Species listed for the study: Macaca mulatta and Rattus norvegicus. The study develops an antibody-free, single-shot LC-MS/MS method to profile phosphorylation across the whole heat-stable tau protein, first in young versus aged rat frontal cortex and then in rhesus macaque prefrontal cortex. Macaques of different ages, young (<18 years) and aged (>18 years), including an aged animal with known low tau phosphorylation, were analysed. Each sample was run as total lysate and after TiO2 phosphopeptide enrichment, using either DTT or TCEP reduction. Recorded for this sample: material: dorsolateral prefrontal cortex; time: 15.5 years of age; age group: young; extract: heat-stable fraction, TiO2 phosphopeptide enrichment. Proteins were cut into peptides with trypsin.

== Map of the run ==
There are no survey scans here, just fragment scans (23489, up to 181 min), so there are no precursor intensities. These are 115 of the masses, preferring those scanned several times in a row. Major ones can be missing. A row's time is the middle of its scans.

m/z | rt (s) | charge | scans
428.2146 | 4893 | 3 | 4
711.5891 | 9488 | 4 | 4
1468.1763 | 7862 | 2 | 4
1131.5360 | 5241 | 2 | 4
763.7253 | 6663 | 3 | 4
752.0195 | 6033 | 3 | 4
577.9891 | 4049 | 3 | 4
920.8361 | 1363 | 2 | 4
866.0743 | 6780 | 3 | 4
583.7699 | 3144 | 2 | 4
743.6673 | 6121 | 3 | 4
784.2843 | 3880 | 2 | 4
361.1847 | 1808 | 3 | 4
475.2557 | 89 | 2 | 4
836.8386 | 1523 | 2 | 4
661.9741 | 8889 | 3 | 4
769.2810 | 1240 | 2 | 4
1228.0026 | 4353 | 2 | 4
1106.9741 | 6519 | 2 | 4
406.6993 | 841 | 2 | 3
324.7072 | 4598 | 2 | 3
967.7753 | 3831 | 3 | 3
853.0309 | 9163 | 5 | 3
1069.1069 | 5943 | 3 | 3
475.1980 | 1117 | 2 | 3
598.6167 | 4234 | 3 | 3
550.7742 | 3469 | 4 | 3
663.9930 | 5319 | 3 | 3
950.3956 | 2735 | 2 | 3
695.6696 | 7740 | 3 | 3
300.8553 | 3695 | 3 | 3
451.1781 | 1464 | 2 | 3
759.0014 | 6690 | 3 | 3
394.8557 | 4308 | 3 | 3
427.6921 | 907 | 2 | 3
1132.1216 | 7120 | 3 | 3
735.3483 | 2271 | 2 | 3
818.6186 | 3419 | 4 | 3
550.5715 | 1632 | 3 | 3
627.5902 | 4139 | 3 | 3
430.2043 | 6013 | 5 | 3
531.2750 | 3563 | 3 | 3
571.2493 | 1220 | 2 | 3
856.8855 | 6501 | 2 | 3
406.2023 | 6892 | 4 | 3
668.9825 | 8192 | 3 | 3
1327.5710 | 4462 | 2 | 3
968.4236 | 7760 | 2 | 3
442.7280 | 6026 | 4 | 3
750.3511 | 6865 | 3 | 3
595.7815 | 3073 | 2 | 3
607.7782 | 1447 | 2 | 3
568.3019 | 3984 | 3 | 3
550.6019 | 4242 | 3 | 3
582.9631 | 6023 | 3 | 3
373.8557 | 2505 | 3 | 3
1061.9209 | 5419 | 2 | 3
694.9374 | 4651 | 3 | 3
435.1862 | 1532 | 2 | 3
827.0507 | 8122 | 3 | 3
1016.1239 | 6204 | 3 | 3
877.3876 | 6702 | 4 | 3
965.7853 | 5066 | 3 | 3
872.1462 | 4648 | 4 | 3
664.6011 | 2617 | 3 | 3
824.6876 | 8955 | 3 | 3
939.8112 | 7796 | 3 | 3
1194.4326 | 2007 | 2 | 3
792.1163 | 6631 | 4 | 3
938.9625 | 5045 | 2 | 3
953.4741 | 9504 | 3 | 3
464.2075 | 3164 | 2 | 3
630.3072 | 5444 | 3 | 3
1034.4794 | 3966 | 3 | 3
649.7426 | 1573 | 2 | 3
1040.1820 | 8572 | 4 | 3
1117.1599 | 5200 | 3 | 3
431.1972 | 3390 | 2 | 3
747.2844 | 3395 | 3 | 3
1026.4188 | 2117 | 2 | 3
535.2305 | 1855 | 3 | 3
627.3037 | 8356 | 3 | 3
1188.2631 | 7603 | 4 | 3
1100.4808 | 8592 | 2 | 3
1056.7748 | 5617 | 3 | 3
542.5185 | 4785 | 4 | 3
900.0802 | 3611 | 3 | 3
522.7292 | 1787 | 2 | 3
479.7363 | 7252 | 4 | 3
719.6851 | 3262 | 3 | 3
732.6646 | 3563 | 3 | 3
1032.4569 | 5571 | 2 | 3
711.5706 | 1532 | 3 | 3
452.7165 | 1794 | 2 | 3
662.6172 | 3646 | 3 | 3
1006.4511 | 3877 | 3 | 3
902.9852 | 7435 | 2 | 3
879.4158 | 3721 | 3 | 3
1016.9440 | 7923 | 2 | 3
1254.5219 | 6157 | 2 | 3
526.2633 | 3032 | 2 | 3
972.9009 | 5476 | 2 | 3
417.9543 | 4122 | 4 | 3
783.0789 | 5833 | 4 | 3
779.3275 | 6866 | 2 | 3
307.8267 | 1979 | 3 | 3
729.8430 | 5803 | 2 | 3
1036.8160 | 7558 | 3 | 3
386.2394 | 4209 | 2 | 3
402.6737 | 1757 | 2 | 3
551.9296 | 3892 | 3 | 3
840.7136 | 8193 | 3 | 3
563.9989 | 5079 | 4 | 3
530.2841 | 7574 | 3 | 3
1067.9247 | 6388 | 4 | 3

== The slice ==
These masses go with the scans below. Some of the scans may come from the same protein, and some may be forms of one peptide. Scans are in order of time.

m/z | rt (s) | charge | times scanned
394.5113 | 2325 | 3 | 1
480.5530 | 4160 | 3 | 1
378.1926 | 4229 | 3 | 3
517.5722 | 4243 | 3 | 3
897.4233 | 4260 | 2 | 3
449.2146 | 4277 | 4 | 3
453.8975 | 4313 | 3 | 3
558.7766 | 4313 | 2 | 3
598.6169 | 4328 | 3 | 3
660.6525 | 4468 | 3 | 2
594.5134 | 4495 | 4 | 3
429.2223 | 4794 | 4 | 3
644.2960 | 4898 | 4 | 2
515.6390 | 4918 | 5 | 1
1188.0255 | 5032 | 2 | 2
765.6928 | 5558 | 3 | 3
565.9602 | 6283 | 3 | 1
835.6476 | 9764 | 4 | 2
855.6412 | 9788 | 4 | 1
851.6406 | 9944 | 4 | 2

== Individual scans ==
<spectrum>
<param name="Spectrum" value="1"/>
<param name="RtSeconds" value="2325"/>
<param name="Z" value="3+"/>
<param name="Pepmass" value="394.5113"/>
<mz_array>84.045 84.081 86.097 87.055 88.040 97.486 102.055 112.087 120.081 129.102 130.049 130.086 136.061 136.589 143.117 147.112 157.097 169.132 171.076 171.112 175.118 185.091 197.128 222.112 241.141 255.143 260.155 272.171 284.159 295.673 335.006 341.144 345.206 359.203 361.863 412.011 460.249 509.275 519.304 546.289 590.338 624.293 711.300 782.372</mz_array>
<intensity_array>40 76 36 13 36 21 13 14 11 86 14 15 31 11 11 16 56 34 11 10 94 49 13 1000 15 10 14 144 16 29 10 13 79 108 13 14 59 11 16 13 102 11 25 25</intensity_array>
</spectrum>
Best match: SPVVS[Phospho]GDTSPR
Conf.: 98%
Assignments: y4-NH3^2+ (222.112), y2 (272.171), y3 (359.203), y1 (175.118), y4 (460.249), a2 (157.097), b2 (185.091), immonium D (88.040), internal-PV-CO (169.132), b3 (284.159), immonium R-NH3 (112.087), internal-PV (197.128), b7-H3PO4 (624.293), y2^2+ (136.589), b6-H3PO4 (509.275), y2-NH3 (255.143)

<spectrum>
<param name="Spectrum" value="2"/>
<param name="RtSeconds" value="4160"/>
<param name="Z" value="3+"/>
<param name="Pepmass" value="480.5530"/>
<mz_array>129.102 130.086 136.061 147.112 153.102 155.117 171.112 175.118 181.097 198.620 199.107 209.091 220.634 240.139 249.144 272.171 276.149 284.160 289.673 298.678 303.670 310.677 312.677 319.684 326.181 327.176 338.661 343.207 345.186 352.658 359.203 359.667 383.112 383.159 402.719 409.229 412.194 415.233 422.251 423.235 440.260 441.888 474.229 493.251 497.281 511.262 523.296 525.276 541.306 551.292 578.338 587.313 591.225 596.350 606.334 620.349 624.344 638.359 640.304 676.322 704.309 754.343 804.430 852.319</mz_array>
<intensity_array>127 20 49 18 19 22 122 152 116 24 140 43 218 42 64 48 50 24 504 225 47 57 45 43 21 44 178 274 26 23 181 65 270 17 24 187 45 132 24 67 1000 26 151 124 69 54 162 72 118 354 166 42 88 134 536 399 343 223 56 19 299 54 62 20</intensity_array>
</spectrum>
Best match: SRT[Phospho]PSLPT[Phospho]PPAR
Conf.: 35%
Runners-up: S[Phospho]RTPSLPT[Phospho]PPAR 25%; SRTPS[Phospho]LPT[Phospho]PPAR 25%; SRT[Phospho]PS[Phospho]LPTPPAR 5%
Assignments (first sequence): y4 (440.260), y6-H3PO4 (620.349), b6-H3PO4 (624.344), b6-H2O (704.309), y3 (343.207), y4^2+ (220.634), y5-H3PO4 (523.296), y1 (175.118), b5-H2O (591.225), y4-NH3 (423.235), y6^2+ (359.667), y6-H3PO4^2+ (310.677), b5-H3PO4 (511.262), b6-H3PO4^2+ (312.677), b3-H3PO4 (327.176), y4-H2O (422.251), b6-H2O^2+ (352.658), y3-NH3 (326.181)

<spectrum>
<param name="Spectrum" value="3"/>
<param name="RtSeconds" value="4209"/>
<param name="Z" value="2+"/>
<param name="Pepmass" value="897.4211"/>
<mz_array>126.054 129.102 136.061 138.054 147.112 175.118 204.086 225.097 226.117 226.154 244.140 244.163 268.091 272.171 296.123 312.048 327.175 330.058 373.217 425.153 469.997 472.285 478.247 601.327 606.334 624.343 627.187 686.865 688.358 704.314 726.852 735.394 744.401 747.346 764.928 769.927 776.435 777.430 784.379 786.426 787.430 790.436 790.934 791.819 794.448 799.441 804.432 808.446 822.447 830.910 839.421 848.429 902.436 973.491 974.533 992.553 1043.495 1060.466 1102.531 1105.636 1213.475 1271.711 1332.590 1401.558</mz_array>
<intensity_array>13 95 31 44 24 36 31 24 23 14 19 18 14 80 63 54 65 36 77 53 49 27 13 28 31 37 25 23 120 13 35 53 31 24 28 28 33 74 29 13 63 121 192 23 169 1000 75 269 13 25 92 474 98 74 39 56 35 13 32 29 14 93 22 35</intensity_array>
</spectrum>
Best match: S[Phospho]RTPS[Phospho]LPTPPAREPK
Conf.: 50%
Runners-up: SRT[Phospho]PS[Phospho]LPTPPAREPK 40%
Assignments (first sequence): p-H3PO4^2+ (848.429), y7 (794.448), y1-H2O (129.102), y12-H3PO4 (1271.711), y7-NH3 (777.430), b3-H3PO4 (327.175), y9 (992.553), b3 (425.153), y9-H2O (974.533), b13-H3PO4^2+ (726.852), y7-H2O (776.435), y10 (1105.636), y14-H3PO4^2+ (764.928), y1 (147.112), y2 (244.163), y2-H2O (226.154), b6-H3PO4 (704.314)

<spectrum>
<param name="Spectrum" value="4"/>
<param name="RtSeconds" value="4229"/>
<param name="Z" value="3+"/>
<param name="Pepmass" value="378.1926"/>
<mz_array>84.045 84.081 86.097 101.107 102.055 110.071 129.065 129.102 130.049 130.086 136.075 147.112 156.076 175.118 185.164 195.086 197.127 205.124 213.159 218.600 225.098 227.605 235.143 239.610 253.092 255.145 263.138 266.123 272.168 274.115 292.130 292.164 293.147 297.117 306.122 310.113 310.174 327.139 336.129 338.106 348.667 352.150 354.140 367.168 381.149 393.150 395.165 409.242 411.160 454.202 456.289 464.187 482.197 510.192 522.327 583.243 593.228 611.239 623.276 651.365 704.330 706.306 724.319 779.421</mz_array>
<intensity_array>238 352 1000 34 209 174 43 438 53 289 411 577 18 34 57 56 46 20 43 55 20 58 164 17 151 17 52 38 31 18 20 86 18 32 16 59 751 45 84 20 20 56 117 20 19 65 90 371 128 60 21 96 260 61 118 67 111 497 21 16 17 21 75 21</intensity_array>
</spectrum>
Best match: TDHGAEIVYK
Conf.: 99%
Assignments: immonium L/I (86.097), y2 (310.174), y1 (147.112), b6 (611.239), y1-H2O (129.102), immonium Y (136.075), y3 (409.242), immonium K-NH3 (84.081), y1-NH3 (130.086), b5 (482.197), immonium E-H2O (84.045), immonium E (102.055), immonium H (110.071), internal-VY-CO (235.143), internal-DH (253.092), b4 (411.160), y4 (522.327), b3 (354.140), b6-H2O (593.228), b5-H2O (464.187), internal-HGAE (395.165), y2-H2O (292.164), b3-H2O (336.129), b7 (724.319), a6 (583.243), b4-H2O (393.150), a5 (454.202), internal-DHG (310.113), internal-IV-CO (185.164), internal-HG (195.086), internal-VY (263.138), internal-GA (129.065), internal-IV (213.159), internal-HGA (266.123), immonium K (101.107), b6-H2O^2+ (297.117), y7 (779.421), b7-H2O (706.306), y3^2+ (205.124), internal-DH-CO (225.098), internal-DHGA (381.149), y2-NH3 (293.147), y5 (651.365), b6^2+ (306.122)

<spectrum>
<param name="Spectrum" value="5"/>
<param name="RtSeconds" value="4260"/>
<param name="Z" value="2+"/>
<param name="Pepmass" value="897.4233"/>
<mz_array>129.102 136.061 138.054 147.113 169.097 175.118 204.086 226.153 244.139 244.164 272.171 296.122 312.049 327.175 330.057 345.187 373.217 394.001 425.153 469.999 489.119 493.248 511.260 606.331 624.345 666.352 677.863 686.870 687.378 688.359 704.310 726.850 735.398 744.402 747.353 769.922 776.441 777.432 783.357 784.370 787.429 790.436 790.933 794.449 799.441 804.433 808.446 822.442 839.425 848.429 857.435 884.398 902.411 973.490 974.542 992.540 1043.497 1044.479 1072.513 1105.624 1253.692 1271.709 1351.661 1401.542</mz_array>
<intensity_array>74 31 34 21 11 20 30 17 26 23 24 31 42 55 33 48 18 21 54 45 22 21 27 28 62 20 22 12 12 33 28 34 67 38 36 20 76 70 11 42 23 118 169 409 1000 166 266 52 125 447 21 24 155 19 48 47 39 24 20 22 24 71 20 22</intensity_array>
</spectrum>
Best match: SRT[Phospho]PSLPT[Phospho]PPAREPK
Conf.: 60%
Runners-up: S[Phospho]RTPSLPT[Phospho]PPAREPK 40%
Assignments (first sequence): p-H3PO4^2+ (848.429), y7 (794.449), b8-H3PO4 (902.411), y7-H2O (776.441), y1-H2O (129.102), y12-H3PO4 (1271.709), b6-H3PO4 (624.345), b3-H3PO4 (327.175), b3 (425.153), y9-H3PO4 (974.542), b13-H3PO4^2+ (726.850), b6-H2O (704.310), b5-H3PO4 (511.260), b2 (244.139), y2 (244.164), y1 (147.113), y12-H2O (1351.661), y9 (1072.513), y2-H2O (226.153)

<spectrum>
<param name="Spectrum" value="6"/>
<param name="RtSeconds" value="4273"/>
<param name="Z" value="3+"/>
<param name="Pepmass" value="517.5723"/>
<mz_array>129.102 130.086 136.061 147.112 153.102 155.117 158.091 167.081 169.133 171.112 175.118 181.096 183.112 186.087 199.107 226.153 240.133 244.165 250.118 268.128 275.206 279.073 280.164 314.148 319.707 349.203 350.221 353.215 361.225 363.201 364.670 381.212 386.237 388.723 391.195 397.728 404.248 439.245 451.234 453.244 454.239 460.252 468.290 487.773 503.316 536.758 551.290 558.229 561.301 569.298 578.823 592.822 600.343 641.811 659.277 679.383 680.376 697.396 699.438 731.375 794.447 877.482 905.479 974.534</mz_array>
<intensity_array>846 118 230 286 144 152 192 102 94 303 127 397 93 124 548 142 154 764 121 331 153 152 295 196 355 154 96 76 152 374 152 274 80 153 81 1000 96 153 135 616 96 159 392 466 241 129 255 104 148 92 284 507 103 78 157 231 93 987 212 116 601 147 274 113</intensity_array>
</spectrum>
Best match: T[Phospho]PSLPT[Phospho]PPAREPK
Conf.: 85%
Runners-up: TPS[Phospho]LPT[Phospho]PPAREPK 10%
Assignments (first sequence): y7^2+ (397.728), y6 (697.396), y1-H2O (129.102), y2 (244.165), y7 (794.447), y9-H3PO4^2+ (487.773), b2-H3PO4 (181.096), b3-H3PO4 (268.128), y1 (147.112), b4-H3PO4 (381.212), internal-PPARE (551.290), y6-H2O (679.383), b6-H3PO4 (659.277), y6^2+ (349.203), y8-H3PO4^2+ (439.245), y7-H2O^2+ (388.723), b2 (279.073), y8-H3PO4 (877.482), y2-H2O (226.153), y9^2+ (536.758), y1-NH3 (130.086), y9-H3PO4 (974.534), b5-H2O (558.229), y5 (600.343), internal-PARE (454.239), y6-NH3 (680.376)

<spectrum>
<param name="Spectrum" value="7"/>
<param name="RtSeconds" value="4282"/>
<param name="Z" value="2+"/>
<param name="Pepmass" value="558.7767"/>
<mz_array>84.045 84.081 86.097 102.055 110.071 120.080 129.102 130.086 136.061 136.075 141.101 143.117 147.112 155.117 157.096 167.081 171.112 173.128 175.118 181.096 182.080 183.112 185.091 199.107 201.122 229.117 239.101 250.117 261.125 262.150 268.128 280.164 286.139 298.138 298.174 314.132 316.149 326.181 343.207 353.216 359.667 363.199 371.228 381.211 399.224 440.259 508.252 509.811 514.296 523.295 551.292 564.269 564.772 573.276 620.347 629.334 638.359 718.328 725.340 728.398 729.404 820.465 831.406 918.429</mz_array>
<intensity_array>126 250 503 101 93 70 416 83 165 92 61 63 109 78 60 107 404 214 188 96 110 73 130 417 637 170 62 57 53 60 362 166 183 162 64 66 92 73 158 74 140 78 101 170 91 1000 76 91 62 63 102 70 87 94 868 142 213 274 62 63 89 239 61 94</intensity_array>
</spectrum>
Best match: TPSLPT[Phospho]PPAR
Conf.: 99%
Assignments: y4 (440.259), y6-H3PO4 (620.347), internal-SL (201.122), immonium L/I (86.097), b2 (199.107), a2 (171.112), b3-H2O (268.128), y6 (718.328), y8-H3PO4 (820.465), internal-SL-CO (173.128), y1 (175.118), b3 (286.139), b4-H2O (381.211), internal-PSL-H2O (280.164), y3 (343.207), y6^2+ (359.667), internal-PS (185.091), internal-PS-H2O (167.081), a4 (371.228), b2-H2O (181.096), y8 (918.429), b4 (399.224), y9^2+ (508.252), internal-SL-H2O (183.112), y3-NH3 (326.181), internal-PSL (298.174), y5-H3PO4 (523.295), y7 (831.406), internal-PS-CO (157.096), y5-H3PO4^2+ (262.150)

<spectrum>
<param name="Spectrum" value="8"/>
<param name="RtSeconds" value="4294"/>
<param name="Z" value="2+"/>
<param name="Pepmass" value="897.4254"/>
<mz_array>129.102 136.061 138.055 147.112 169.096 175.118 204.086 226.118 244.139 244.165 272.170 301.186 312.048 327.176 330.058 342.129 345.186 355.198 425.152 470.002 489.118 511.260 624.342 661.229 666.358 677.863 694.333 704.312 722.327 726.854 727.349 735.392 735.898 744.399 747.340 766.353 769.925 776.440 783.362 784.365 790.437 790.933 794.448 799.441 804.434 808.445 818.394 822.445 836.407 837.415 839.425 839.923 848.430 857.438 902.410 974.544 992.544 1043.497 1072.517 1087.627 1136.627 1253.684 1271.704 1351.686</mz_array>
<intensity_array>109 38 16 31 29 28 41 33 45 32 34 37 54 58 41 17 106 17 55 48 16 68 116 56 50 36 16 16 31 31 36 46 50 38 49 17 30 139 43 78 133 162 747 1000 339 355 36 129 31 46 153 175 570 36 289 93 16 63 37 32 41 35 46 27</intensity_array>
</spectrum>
Compared with scan 6, the neutral mass is about 243.14 Da heavier. Shared peaks include that scan's y1, y2 and y7.
Best match: SRT[Phospho]PSLPT[Phospho]PPAREPK
Conf.: 85%
Runners-up: S[Phospho]RTPSLPT[Phospho]PPAREPK 10%
Assignments (first sequence): y7 (794.448), p-H3PO4^2+ (848.430), b8-H3PO4 (902.410), y7-H2O (776.440), b6-H3PO4 (624.342), y1-H2O (129.102), y9-H3PO4 (974.544), b5-H3PO4 (511.260), b3-H3PO4 (327.176), b3 (425.152), y12-H3PO4 (1271.704), b2 (244.139), y9 (1072.517), y2 (244.165), y10-H3PO4 (1087.627), y1 (147.112), b13-H3PO4^2+ (726.854), b6 (722.327), y3-H2O (355.198), b6-H2O (704.312)

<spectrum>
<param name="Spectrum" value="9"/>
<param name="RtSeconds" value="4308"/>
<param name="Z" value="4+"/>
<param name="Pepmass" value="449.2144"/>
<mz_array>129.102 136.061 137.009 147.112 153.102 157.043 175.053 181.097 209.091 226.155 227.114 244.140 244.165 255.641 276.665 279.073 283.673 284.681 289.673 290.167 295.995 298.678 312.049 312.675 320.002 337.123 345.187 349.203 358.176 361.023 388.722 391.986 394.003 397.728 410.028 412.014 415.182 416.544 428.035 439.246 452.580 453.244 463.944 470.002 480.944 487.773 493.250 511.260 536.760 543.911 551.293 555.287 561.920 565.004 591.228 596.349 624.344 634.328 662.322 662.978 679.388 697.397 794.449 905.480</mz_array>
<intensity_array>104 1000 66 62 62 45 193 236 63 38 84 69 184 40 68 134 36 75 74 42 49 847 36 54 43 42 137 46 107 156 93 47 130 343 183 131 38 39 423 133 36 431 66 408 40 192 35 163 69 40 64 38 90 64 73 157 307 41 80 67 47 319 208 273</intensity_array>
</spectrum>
Same neutral mass as scan 8, at another charge and at about the same time. A modification may sit on another residue here, which would move the fragments between the two sites. The peaks in common include scan 8's b2, y1, y2 and y7.
Best match: SRTPS[Phospho]LPT[Phospho]PPAREPK
Conf.: 80%
Runners-up: SRT[Phospho]PSLPT[Phospho]PPAREPK 15%
Assignments (first sequence): y7^2+ (397.728), y6 (697.397), b6-H3PO4 (624.344), y7 (794.449), y9-H3PO4^2+ (487.773), y2 (244.165), b5-H3PO4 (511.260), b3 (345.187), y8-H3PO4^2+ (439.246), y9^3+ (358.176), y1-H2O (129.102), y7-H2O^2+ (388.722), b2-NH3 (227.114), b5-H2O (591.228), b2 (244.140), y9^2+ (536.760), internal-PPARE (551.293), y1 (147.112), b6-H3PO4^2+ (312.675), y6-H2O (679.388), y6^2+ (349.203), y2-H2O (226.155)

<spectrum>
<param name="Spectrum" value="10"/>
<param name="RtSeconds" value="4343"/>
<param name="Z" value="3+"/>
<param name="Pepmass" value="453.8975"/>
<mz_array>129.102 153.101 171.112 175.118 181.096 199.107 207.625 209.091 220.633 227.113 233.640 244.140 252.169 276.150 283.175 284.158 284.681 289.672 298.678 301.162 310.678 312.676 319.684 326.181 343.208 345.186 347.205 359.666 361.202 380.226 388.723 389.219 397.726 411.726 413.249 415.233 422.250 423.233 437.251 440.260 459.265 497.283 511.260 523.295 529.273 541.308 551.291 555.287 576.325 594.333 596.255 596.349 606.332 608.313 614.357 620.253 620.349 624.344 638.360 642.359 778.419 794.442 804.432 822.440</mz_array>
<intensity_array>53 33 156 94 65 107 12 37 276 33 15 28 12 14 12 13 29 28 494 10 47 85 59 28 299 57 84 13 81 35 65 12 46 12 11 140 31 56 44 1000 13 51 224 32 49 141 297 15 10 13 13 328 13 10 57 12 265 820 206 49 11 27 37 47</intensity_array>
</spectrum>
Relative to scan 7, the neutral mass is about 243.13 Da heavier. The peaks in common include that scan's y1, y3 and y4.
Best match: SRTPS[Phospho]LPTPPAR
Conf.: 98%
Assignments: y4 (440.260), b6-H3PO4 (624.344), y3 (343.208), y4^2+ (220.633), y6-H2O (620.349), b5-H3PO4 (511.260), y6 (638.360), internal-TP-CO (171.112), y5 (541.308), internal-TP (199.107), y1 (175.118), b6-H3PO4^2+ (312.676), b7-H3PO4^2+ (361.202), internal-TP-H2O (181.096), y6^2+ (319.684), b3 (345.186), y4-NH3 (423.233), b8-H3PO4 (822.440), y6-H2O^2+ (310.678), b2-NH3 (227.113), y5-H2O (523.295), y4-H2O (422.250), y3-NH3 (326.181), b2 (244.140), y9-H3PO4^2+ (459.265), b8-H3PO4^2+ (411.726)

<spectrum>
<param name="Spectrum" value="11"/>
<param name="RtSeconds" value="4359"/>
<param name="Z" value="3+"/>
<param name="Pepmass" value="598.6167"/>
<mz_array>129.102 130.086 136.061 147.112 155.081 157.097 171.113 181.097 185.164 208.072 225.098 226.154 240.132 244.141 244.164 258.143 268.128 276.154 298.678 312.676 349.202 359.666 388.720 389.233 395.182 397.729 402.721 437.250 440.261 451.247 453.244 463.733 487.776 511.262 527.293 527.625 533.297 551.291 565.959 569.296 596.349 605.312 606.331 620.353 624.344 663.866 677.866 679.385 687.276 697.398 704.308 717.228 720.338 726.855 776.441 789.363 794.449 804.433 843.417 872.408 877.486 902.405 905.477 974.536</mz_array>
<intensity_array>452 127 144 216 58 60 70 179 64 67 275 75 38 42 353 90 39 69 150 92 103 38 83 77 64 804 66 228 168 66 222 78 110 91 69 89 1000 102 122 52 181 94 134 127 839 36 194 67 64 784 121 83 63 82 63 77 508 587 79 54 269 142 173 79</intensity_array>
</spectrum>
Same neutral mass as scan 8, at another charge. The peaks in common include that scan's b2, y1, y2 and y7.
Best match: SRT[Phospho]PSLPT[Phospho]PPAREPK
Conf.: 55%
Runners-up: SRTPS[Phospho]LPT[Phospho]PPAREPK 30%; S[Phospho]RTPSLPT[Phospho]PPAREPK 15%
Assignments (first sequence): b6-H3PO4 (624.344), y7^2+ (397.729), y6 (697.398), y7 (794.449), y1-H2O (129.102), y2 (244.164), y8-H3PO4 (877.486), y1 (147.112), b8-H3PO4 (902.405), y1-NH3 (130.086), p-H3PO4^3+ (565.959), b6-H2O (704.308), y9-H3PO4^2+ (487.776), y6^2+ (349.202), internal-PPARE (551.291), b6-H3PO4^2+ (312.676), b5-H3PO4 (511.262), y7-H2O^2+ (388.720), b13-H3PO4^2+ (726.855), y9-H3PO4 (974.536), y2-H2O (226.154), y6-H2O (679.385), y7-H2O (776.441), b2 (244.141)

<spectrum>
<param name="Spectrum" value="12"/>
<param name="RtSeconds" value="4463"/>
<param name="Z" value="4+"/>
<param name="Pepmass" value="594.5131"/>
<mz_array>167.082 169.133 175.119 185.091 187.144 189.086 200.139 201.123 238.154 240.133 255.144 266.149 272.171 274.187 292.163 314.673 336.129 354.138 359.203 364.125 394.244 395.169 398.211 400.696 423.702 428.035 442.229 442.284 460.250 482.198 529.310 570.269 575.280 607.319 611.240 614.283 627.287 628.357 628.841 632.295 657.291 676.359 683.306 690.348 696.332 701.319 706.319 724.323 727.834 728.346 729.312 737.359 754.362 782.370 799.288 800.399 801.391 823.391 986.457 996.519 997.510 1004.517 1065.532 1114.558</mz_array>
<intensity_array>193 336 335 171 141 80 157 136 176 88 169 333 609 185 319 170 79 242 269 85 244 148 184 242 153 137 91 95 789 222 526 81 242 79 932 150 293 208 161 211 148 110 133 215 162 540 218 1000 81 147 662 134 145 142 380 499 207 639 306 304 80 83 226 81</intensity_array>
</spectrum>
Compared with scan 1, this peptide measures about 1193.51 Da heavier. Shared peaks include scan 1's y1, y2, y3 and y4.
Best match: TDHGAEIVYKS[Phospho]PVVS[Phospho]GDTSPR
Conf.: 99%
Assignments: b7 (724.323), b6 (611.240), y4 (460.250), b8 (823.391), y2 (272.171), y7-H3PO4 (701.319), y7 (799.288), y1 (175.119), internal-YK (292.163), b9 (986.457), y3 (359.203), b3 (354.138), y5 (575.280), y8-H3PO4^2+ (400.696), b5 (482.198), b7-H2O (706.319), b13-H3PO4^2+ (690.348), y6 (632.295), internal-SP-H2O (167.082), internal-SP (185.091), y2-NH3 (255.144), a7 (696.332), y6-H2O (614.283), internal-HGAE (395.169), internal-S[Phospho]PV (364.125), b10 (1114.558), y13-H3PO4^2+ (727.834), a2 (189.086), b3-H2O (336.129)

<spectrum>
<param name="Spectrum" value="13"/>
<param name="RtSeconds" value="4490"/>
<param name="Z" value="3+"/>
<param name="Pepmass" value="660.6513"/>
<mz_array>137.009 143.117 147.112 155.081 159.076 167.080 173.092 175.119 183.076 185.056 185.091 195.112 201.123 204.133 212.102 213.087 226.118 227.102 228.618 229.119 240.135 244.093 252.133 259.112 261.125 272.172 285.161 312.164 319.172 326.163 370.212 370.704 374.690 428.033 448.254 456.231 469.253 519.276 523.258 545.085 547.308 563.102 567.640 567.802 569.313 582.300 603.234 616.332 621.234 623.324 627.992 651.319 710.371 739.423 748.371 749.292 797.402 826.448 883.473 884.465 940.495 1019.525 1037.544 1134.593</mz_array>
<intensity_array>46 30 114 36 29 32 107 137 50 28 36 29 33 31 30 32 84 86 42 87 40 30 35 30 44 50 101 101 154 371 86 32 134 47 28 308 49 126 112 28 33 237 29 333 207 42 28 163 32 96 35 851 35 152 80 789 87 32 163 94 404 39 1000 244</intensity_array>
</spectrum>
Best match: [Acetyl]-AS[Phospho]PSRQPPPGGSGLLHGSR
Conf.: 90%
Runners-up: [Acetyl]-ASPS[Phospho]RQPPPGGSGLLHGSR 5%
Assignments (first sequence): y11 (1037.544), b6-H3PO4 (651.319), b6 (749.292), y10 (940.495), b6-H3PO4^2+ (326.163), y12^2+ (567.802), y4 (456.231), y12 (1134.593), y5 (569.313), y9 (883.473), y13^2+ (616.332), y3 (319.172), y7 (739.423), y1 (175.119), b7-H3PO4^2+ (374.690), y11^2+ (519.276), b5-H3PO4 (523.258), y5^2+ (285.161), y7^2+ (370.212), internal-QP (226.118), b7-H3PO4 (748.371), b2-H3PO4 (183.076), internal-PSRQ (469.253), y4^2+ (228.618), y11-H2O (1019.525), internal-PG (155.081), internal-PS (185.091), internal-PPG (252.133), p-H3PO4^3+ (627.992), b5 (621.234), y8 (826.448), internal-PS-H2O (167.080), internal-PGG (212.102), internal-PP (195.112), b5-H2O (603.234)

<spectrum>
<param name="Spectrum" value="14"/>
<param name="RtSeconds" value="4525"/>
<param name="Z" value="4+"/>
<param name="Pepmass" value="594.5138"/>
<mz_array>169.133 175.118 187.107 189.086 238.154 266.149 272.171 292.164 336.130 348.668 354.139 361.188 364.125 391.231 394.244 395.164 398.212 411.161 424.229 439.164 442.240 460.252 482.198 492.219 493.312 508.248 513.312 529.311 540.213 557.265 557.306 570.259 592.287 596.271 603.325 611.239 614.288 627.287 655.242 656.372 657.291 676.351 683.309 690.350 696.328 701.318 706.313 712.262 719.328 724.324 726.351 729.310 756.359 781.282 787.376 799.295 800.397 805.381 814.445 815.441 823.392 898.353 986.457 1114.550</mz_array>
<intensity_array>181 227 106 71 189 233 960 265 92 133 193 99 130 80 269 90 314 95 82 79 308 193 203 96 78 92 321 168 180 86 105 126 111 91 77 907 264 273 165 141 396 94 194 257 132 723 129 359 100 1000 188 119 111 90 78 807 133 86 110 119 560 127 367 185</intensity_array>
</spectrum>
Same precursor as scan 12. A modification may sit on another residue here, which would move the fragments between the two sites. Recurring here: that scan's b6, b7, b8, b9, b10, y1, y2 and y7.
Best match: TDHGAEIVYKS[Phospho]PVVSGDTS[Phospho]PR
Conf.: 95%
Assignments: b7 (724.324), y2 (272.171), b6 (611.239), y7 (799.295), y7-H3PO4 (701.318), b8 (823.392), b9 (986.457), y6 (712.262), y4-H3PO4 (442.240), internal-YK (292.164), y6-H3PO4 (614.288), b13-H3PO4^2+ (690.350), y1 (175.118), b5 (482.198), b3 (354.139), b10 (1114.550), y4 (540.213), y5 (655.242), a7 (696.328), internal-S[Phospho]PV (364.125), b7-H2O (706.313), b11-H3PO4^2+ (592.287), internal-VS (187.107), internal-KS[Phospho]PV (492.219), b4 (411.161), b3-H2O (336.130), internal-HGAE (395.164), y7-H2O (781.282), y5-H3PO4 (557.265), b8-H2O (805.381), internal-VYK (391.231), y3 (439.164), a2 (189.086)

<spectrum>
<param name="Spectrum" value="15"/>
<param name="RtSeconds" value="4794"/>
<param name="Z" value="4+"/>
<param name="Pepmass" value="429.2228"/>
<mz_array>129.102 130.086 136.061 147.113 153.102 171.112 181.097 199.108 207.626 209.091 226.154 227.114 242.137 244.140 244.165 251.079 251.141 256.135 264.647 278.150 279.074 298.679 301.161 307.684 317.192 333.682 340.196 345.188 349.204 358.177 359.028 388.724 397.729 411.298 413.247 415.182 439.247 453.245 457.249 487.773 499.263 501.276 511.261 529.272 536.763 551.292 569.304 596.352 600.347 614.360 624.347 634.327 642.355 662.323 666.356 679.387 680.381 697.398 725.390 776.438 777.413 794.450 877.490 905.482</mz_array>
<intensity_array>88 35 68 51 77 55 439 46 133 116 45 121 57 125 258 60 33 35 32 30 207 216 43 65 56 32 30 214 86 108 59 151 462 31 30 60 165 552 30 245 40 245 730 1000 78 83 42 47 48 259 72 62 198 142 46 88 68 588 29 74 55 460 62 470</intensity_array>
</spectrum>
Compared with scan 8, the neutral mass is about 79.97 Da lighter. Shared peaks include scan 8's b2, y1, y2 and y7. Shifted by that mass: scan 8's b6 to 642.355.
Best match: SRTPSLPT[Phospho]PPAREPK
Conf.: 99%
Assignments: b5 (529.272), b5-H2O (511.261), y6 (697.398), y7^2+ (397.729), y7 (794.450), internal-TP-H2O (181.097), a6 (614.360), y2 (244.165), y9-H3PO4^2+ (487.773), a5 (501.276), b3 (345.188), internal-PT[Phospho] (279.074), b6 (642.355), y8-H3PO4^2+ (439.247), y7-H2O^2+ (388.724), b2 (244.140), b2-NH3 (227.114), y9^3+ (358.177), y1-H2O (129.102), y6-H2O (679.387), y6^2+ (349.204), internal-PPARE (551.292), y9^2+ (536.763), y7-H2O (776.438), b6-H2O (624.347), y8-H3PO4 (877.490), internal-PT[Phospho]-CO (251.079), a3 (317.192), internal-TP-CO (171.112), y1 (147.113), y5 (600.347), internal-TP (199.108), y2-H2O (226.154), y1-NH3 (130.086), b5-H2O^2+ (256.135), y6-H2O^2+ (340.196)

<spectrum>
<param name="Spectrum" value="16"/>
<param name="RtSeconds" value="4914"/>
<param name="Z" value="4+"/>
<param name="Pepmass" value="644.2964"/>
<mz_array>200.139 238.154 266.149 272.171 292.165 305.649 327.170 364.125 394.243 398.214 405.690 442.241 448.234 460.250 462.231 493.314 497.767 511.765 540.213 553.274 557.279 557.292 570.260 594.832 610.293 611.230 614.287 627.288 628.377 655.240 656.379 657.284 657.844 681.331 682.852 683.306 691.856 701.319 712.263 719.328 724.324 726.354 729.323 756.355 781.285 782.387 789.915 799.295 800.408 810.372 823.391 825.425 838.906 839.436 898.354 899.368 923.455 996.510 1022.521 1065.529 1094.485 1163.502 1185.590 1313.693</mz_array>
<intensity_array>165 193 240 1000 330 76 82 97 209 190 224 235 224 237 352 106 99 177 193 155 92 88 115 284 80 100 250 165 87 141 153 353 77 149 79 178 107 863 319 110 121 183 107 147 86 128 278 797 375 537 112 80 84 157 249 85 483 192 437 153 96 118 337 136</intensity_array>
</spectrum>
Compared with scan 14, this peptide measures about 199.13 Da heavier. Shared peaks include scan 14's y2, y4, y5, y6 and y7. Shifted by that mass: that scan's b3 to 553.274 (b5 here), b4 to 610.293 (b6 here), b5 to 681.331 (b7 here), b6 to 810.372 (b8 here), b7 to 923.455 (b9 here).
Best match: AKTDHGAEIVYKS[Phospho]PVVSGDTS[Phospho]PR
Conf.: 90%
Runners-up: AKTDHGAEIVYKS[Phospho]PVVSGDT[Phospho]SPR 5%
Assignments (first sequence): y2 (272.171), y7-H3PO4 (701.319), y7 (799.295), b8 (810.372), b9 (923.455), b10 (1022.521), b9^2+ (462.231), b11 (1185.590), internal-YK (292.165), y6 (712.263), b15-H3PO4^2+ (789.915), y6-H3PO4 (614.287), y8 (898.354), y4-H3PO4 (442.241), b8^2+ (405.690), y4 (540.213), y10-H3PO4 (996.510), b10^2+ (511.765), b2 (200.139), b5 (553.274), b7 (681.331), y5 (655.240), b12 (1313.693), y11-H3PO4 (1163.502), b13-H3PO4^2+ (691.856), internal-S[Phospho]PV (364.125), y10 (1094.485), y7-H2O (781.285), b15^2+ (838.906), b6 (610.293), b6^2+ (305.649)

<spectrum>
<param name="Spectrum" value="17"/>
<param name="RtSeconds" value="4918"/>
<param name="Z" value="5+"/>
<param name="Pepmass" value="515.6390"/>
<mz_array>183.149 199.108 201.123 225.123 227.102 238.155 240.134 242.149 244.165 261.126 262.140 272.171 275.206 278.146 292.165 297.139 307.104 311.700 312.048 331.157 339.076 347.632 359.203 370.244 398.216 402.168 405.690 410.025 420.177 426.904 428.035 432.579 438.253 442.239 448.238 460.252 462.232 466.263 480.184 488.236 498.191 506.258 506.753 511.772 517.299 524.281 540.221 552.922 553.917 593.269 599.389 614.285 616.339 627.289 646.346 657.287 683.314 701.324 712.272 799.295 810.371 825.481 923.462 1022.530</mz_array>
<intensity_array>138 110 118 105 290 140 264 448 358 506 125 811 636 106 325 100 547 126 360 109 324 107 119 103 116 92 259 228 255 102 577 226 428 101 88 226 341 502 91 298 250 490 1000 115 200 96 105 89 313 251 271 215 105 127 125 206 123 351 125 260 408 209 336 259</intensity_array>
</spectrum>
Best match: AKTDHGAEIVYKS[Phospho]PVVSGDT[Phospho]SPR
Conf.: 35%
Runners-up: AKTDHGAEIVYKS[Phospho]PVVSGDTS[Phospho]PR 35%; AKTDHGAEIVYKS[Phospho]PVVS[Phospho]GDTSPR 10%; anything else 20%
Assignments (first sequence): y2 (272.171), b8 (810.371), y7-H3PO4 (701.324), b9^2+ (462.232), b9 (923.462), y7 (799.295), b10 (1022.530), b8^2+ (405.690), b6-NH3 (593.269), y6-H3PO4 (614.285), y6 (712.272), y3 (359.203), b10^2+ (511.772), y6-H2O^2+ (347.632), y4 (540.221), y4-H3PO4 (442.239), b6-NH3^2+ (297.139)

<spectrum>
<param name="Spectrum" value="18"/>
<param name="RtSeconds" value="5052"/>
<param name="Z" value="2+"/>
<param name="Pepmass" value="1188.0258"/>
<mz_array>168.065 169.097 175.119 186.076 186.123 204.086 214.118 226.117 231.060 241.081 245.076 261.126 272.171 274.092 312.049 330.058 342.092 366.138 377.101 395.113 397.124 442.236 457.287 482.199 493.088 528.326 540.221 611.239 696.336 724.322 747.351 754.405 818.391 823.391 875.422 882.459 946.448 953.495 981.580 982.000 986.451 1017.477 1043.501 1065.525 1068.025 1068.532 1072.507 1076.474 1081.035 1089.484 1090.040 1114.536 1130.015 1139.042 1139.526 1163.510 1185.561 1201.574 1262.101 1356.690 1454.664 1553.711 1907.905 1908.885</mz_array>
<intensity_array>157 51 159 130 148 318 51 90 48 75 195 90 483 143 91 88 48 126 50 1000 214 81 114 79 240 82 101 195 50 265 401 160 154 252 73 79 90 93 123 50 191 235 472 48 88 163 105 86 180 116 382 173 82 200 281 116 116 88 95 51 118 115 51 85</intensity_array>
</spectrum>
Same neutral mass as scan 14, in a different charge state, but 9 min later. A modification may sit on another residue here, which would move the fragments between the two sites. Shared peaks include that scan's b6, b7, b8, b9, b10, y1, y2 and y4.
Best match: TDHGAEIVYKSPVVS[Phospho]GDTS[Phospho]PR
Conf.: 90%
Runners-up: TDHGAEIVYKS[Phospho]PVVSGDTS[Phospho]PR 5%
Assignments (first sequence): y2 (272.171), b7 (724.322), b8 (823.391), p-H3PO4^2+ (1139.042), b6 (611.239), b9 (986.451), b10 (1114.536), y1 (175.119), y13-H3PO4 (1454.664), y11-H3PO4 (1163.510), y14-H3PO4 (1553.711), y4 (540.221), b11 (1201.574), y10-H3PO4 (1076.474), y4-H3PO4 (442.236), b5 (482.199)

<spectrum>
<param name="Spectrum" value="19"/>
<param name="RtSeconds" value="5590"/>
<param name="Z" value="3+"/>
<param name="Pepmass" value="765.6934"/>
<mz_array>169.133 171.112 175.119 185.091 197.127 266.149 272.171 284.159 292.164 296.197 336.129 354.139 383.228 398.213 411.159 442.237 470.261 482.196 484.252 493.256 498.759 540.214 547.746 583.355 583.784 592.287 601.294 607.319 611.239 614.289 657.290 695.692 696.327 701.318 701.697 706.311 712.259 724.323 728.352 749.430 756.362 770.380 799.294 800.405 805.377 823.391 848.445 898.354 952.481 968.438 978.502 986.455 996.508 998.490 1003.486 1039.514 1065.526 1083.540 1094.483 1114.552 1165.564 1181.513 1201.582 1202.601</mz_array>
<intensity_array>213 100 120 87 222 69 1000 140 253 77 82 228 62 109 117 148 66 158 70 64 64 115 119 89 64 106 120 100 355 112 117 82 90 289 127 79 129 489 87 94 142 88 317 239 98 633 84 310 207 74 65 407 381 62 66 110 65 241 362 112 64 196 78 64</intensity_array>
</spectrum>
Relative to scan 12, this peptide measures about 79.96 Da lighter. Shared peaks include that scan's b6, b7, b8, b9, b10, y1, y2 and y7.
Best match: TDHGAEIVYKSPVVSGDTS[Phospho]PR
Conf.: 95%
Runners-up: TDHGAEIVYKSPVVSGDT[Phospho]SPR 5%
Assignments (first sequence): y2 (272.171), b8 (823.391), b7 (724.323), b9 (986.455), y10-H3PO4 (996.508), y10 (1094.483), b6 (611.239), y7 (799.294), y8 (898.354), y7-H3PO4 (701.318), internal-YK (292.164), y11-H3PO4 (1083.540), b3 (354.139), internal-PV (197.127), internal-PV-CO (169.133), y11 (1181.513), b5 (482.196), y4-H3PO4 (442.237), internal-SPV (284.159), y6 (712.259), y1 (175.119), b11^2+ (601.294), y10^2+ (547.746), b4 (411.159), y4 (540.214), b10 (1114.552), y6-H3PO4 (614.289), b11-H2O^2+ (592.287), b8-H2O (805.377), a7 (696.327), internal-SP (185.091), b3-H2O (336.129), b7-H2O (706.311), b11 (1201.582), internal-PVV (296.197), b9-H2O (968.438), internal-SPV-H2O (266.149), y10-H3PO4^2+ (498.759), internal-SPVV (383.228)

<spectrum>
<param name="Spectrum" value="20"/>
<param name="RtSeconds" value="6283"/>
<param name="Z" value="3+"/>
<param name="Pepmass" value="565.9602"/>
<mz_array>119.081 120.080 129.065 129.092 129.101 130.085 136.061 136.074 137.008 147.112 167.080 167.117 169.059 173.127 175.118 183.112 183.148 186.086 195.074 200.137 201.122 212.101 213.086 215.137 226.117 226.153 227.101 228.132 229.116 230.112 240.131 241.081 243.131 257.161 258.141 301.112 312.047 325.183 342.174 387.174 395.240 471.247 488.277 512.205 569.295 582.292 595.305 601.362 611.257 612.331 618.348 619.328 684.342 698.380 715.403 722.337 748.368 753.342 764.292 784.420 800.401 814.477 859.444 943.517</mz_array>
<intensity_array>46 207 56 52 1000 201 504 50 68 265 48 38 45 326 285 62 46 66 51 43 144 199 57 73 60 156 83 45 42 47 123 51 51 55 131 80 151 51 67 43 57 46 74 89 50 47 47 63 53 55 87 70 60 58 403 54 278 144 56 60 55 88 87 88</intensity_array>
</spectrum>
Best match: ANDPNLQEVNLNNIK
Conf.: 99%
Assignments: y1-H2O (129.101), y6 (715.403), y1 (147.112), y1-NH3 (130.085), b7 (753.342), b5 (512.205), y7 (814.477), y8 (943.517), b3 (301.112), y4 (488.277), internal-NLN (342.174), b2 (186.086), y5 (601.362), y12^2+ (698.380), internal-PNL (325.183), y4-NH3 (471.247), b2-NH3 (169.059)

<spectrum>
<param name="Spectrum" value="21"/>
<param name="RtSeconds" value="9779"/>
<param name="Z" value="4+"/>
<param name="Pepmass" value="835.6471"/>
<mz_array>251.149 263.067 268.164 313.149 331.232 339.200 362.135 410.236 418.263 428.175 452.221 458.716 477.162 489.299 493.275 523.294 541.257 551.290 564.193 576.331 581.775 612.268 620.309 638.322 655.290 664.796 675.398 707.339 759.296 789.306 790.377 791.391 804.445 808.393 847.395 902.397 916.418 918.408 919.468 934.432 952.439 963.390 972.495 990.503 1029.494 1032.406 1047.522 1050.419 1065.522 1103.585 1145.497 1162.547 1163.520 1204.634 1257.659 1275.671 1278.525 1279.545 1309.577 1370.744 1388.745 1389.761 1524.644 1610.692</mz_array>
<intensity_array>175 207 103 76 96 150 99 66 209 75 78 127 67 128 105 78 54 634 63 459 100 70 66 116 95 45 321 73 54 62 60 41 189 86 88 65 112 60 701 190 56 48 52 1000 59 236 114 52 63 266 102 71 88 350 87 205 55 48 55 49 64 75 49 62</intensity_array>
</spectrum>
Best match: HLSNVSS[Phospho]TGSIDM[Oxidation]VDSPQLATLADEVSASLAK
Conf.: 70%
Runners-up: HLSNVSST[Phospho]GSIDM[Oxidation]VDSPQLATLADEVSASLAK 20%; HLSNVS[Phospho]STGSIDM[Oxidation]VDSPQLATLADEVSASLAK 5%
Assignments (first sequence): y10 (990.503), y9 (919.468), b5 (551.290), y6 (576.331), y12 (1204.634), y7 (675.398), y11 (1103.585), b10-H2O (1032.406), y4 (418.263), internal-DM[Oxidation] (263.067), y13 (1275.671), y8 (804.445), b2 (251.149), internal-PQL (339.200), y5 (489.299), b6 (638.322), b11-H2O (1145.497), internal-DM[Oxidation]V (362.135), y3 (331.232), y13-H2O (1257.659), b8-H3PO4 (808.393), a5 (523.294), b4 (452.221), internal-SPQ (313.149), internal-DSPQ (428.175), b7-H3PO4 (707.339), internal-DM[Oxidation]VD (477.162), b6-H2O (620.309), internal-PQLA (410.236), y14 (1388.745), b11-H3PO4 (1065.522), b10-H3PO4 (952.439), b12 (1278.525), b10 (1050.419), y10-H2O (972.495), y14-H2O (1370.744), b9 (963.390)

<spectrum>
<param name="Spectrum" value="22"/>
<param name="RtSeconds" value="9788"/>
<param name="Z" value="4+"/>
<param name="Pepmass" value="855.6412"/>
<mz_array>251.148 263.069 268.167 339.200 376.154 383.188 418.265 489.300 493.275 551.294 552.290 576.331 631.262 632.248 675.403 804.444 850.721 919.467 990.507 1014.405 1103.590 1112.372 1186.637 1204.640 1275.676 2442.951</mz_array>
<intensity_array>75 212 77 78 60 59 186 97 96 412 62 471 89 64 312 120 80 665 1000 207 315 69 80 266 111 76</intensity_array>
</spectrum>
Best match: HLSNVSS[Phospho]TGSIDM[Oxidation]VDS[Phospho]PQLATLADEVSASLAK
Conf.: 15%
Runners-up: HLSNVSSTGS[Phospho]IDM[Oxidation]VDS[Phospho]PQLATLADEVSASLAK 15%; HLSNVS[Phospho]STGSIDM[Oxidation]VDS[Phospho]PQLATLADEVSASLAK 10%; HLSNVSST[Phospho]GSIDM[Oxidation]VDS[Phospho]PQLATLADEVSASLAK 10%; anything else 50%
Assignments (first sequence): y10 (990.507), y9 (919.467), y6 (576.331), b5 (551.294), y11 (1103.590), y7 (675.403), y12 (1204.640), internal-DM[Oxidation] (263.069), y4 (418.265), y8 (804.444), y13 (1275.676), y5 (489.300), b12-NH3^2+ (631.262), y12-H2O (1186.637), internal-PQL (339.200), b2 (251.148), y11^2+ (552.290), internal-IDM[Oxidation] (376.154)

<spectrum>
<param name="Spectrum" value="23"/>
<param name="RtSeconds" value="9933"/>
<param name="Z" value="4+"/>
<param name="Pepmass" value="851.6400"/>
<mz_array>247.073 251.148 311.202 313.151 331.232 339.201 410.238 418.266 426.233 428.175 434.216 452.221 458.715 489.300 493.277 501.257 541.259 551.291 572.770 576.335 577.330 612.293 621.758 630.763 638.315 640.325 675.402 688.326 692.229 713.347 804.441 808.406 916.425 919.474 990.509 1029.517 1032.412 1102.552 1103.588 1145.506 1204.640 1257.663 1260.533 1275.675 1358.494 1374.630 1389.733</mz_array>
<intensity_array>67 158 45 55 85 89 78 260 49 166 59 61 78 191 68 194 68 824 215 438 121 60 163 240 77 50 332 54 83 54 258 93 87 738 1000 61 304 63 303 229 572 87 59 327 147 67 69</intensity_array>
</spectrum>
Best match: HLSNVSS[Phospho]TGS[Phospho]IDMVDSPQLATLADEVSASLAK
Conf.: 30%
Runners-up: HLSNVSS[Phospho]T[Phospho]GSIDMVDSPQLATLADEVSASLAK 20%; HLSNVSST[Phospho]GS[Phospho]IDMVDSPQLATLADEVSASLAK 15%; HLSNVS[Phospho]S[Phospho]TGSIDMVDSPQLATLADEVSASLAK 10%; anything else 25%
Assignments (first sequence): y10 (990.509), b5 (551.291), y9 (919.474), y12 (1204.640), y6 (576.335), y7 (675.402), y13 (1275.675), b10-H3PO4 (1032.412), y11 (1103.588), y4 (418.266), y8 (804.441), b12-H3PO4^2+ (630.763), b11-H3PO4 (1145.506), y5 (489.300), internal-DSPQ (428.175), b2 (251.148), b12 (1358.494), internal-PQL (339.201), y13-H2O (1257.663), y3 (331.232), internal-PQLA (410.238), b6 (638.315), internal-DM (247.073), b4 (452.221), b4-H2O (434.216), b12-H3PO4 (1260.533), internal-SPQ (313.151), internal-SPQL (426.233)

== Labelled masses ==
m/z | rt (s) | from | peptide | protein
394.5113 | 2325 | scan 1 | SPVVS[Phospho]GDTSPR | MAPT
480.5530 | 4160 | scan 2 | SRT[Phospho]PSLPT[Phospho]PPAR (site uncertain) | MAPT
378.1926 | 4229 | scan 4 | TDHGAEIVYK | MAPT
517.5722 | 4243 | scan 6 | T[Phospho]PSLPT[Phospho]PPAREPK (site uncertain) | MAPT
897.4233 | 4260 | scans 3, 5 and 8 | SRT[Phospho]PSLPT[Phospho]PPAREPK (site uncertain) | MAPT
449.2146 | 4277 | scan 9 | SRTPS[Phospho]LPT[Phospho]PPAREPK (site uncertain) | MAPT
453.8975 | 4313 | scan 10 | SRTPS[Phospho]LPTPPAR | MAPT
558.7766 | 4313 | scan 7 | TPSLPT[Phospho]PPAR | MAPT
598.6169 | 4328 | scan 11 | SRT[Phospho]PSLPT[Phospho]PPAREPK (site uncertain) | MAPT
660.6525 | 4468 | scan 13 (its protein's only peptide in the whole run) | [Acetyl]-AS[Phospho]PSRQPPPGGSGLLHGSR (site uncertain) | LYSMD1 (rests on one peptide)
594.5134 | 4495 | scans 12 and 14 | TDHGAEIVYKS[Phospho]PVVS[Phospho]GDTSPR | MAPT
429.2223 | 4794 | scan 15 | SRTPSLPT[Phospho]PPAREPK | MAPT
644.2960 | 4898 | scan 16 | AKTDHGAEIVYKS[Phospho]PVVSGDTS[Phospho]PR (site uncertain) | MAPT
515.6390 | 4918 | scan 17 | AKTDHGAEIVYKS[Phospho]PVVSGDT[Phospho]SPR (only a guess) | MAPT, if the peptide is right
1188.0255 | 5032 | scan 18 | TDHGAEIVYKSPVVS[Phospho]GDTS[Phospho]PR (site uncertain) | MAPT
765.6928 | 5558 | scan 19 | TDHGAEIVYKSPVVSGDTS[Phospho]PR (site uncertain) | MAPT
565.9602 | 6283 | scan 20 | ANDPNLQEVNLNNIK | a variant or close relative of TMOD2
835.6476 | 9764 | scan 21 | HLSNVSS[Phospho]TGSIDM[Oxidation]VDSPQLATLADEVSASLAK (site uncertain) | MAPT
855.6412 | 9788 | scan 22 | HLSNVSS[Phospho]TGSIDM[Oxidation]VDS[Phospho]PQLATLADEVSASLAK (only a guess) | MAPT, if the peptide is right
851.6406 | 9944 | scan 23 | HLSNVSS[Phospho]TGS[Phospho]IDMVDSPQLATLADEVSASLAK (only a guess) | MAPT, if the peptide is right

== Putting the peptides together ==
- Scans 1, 2, 3, 4, 5, 6, 7, 8, 9, 10, 11, 12, 14, 15, 16, 18, 19 and 21: 9 peptides of Microtubule-associated protein tau (MAPT, P57786). These scans cover residues 228-242 and 402-456 of its 459 residues. Scans 17, 22 and 23 may belong here too.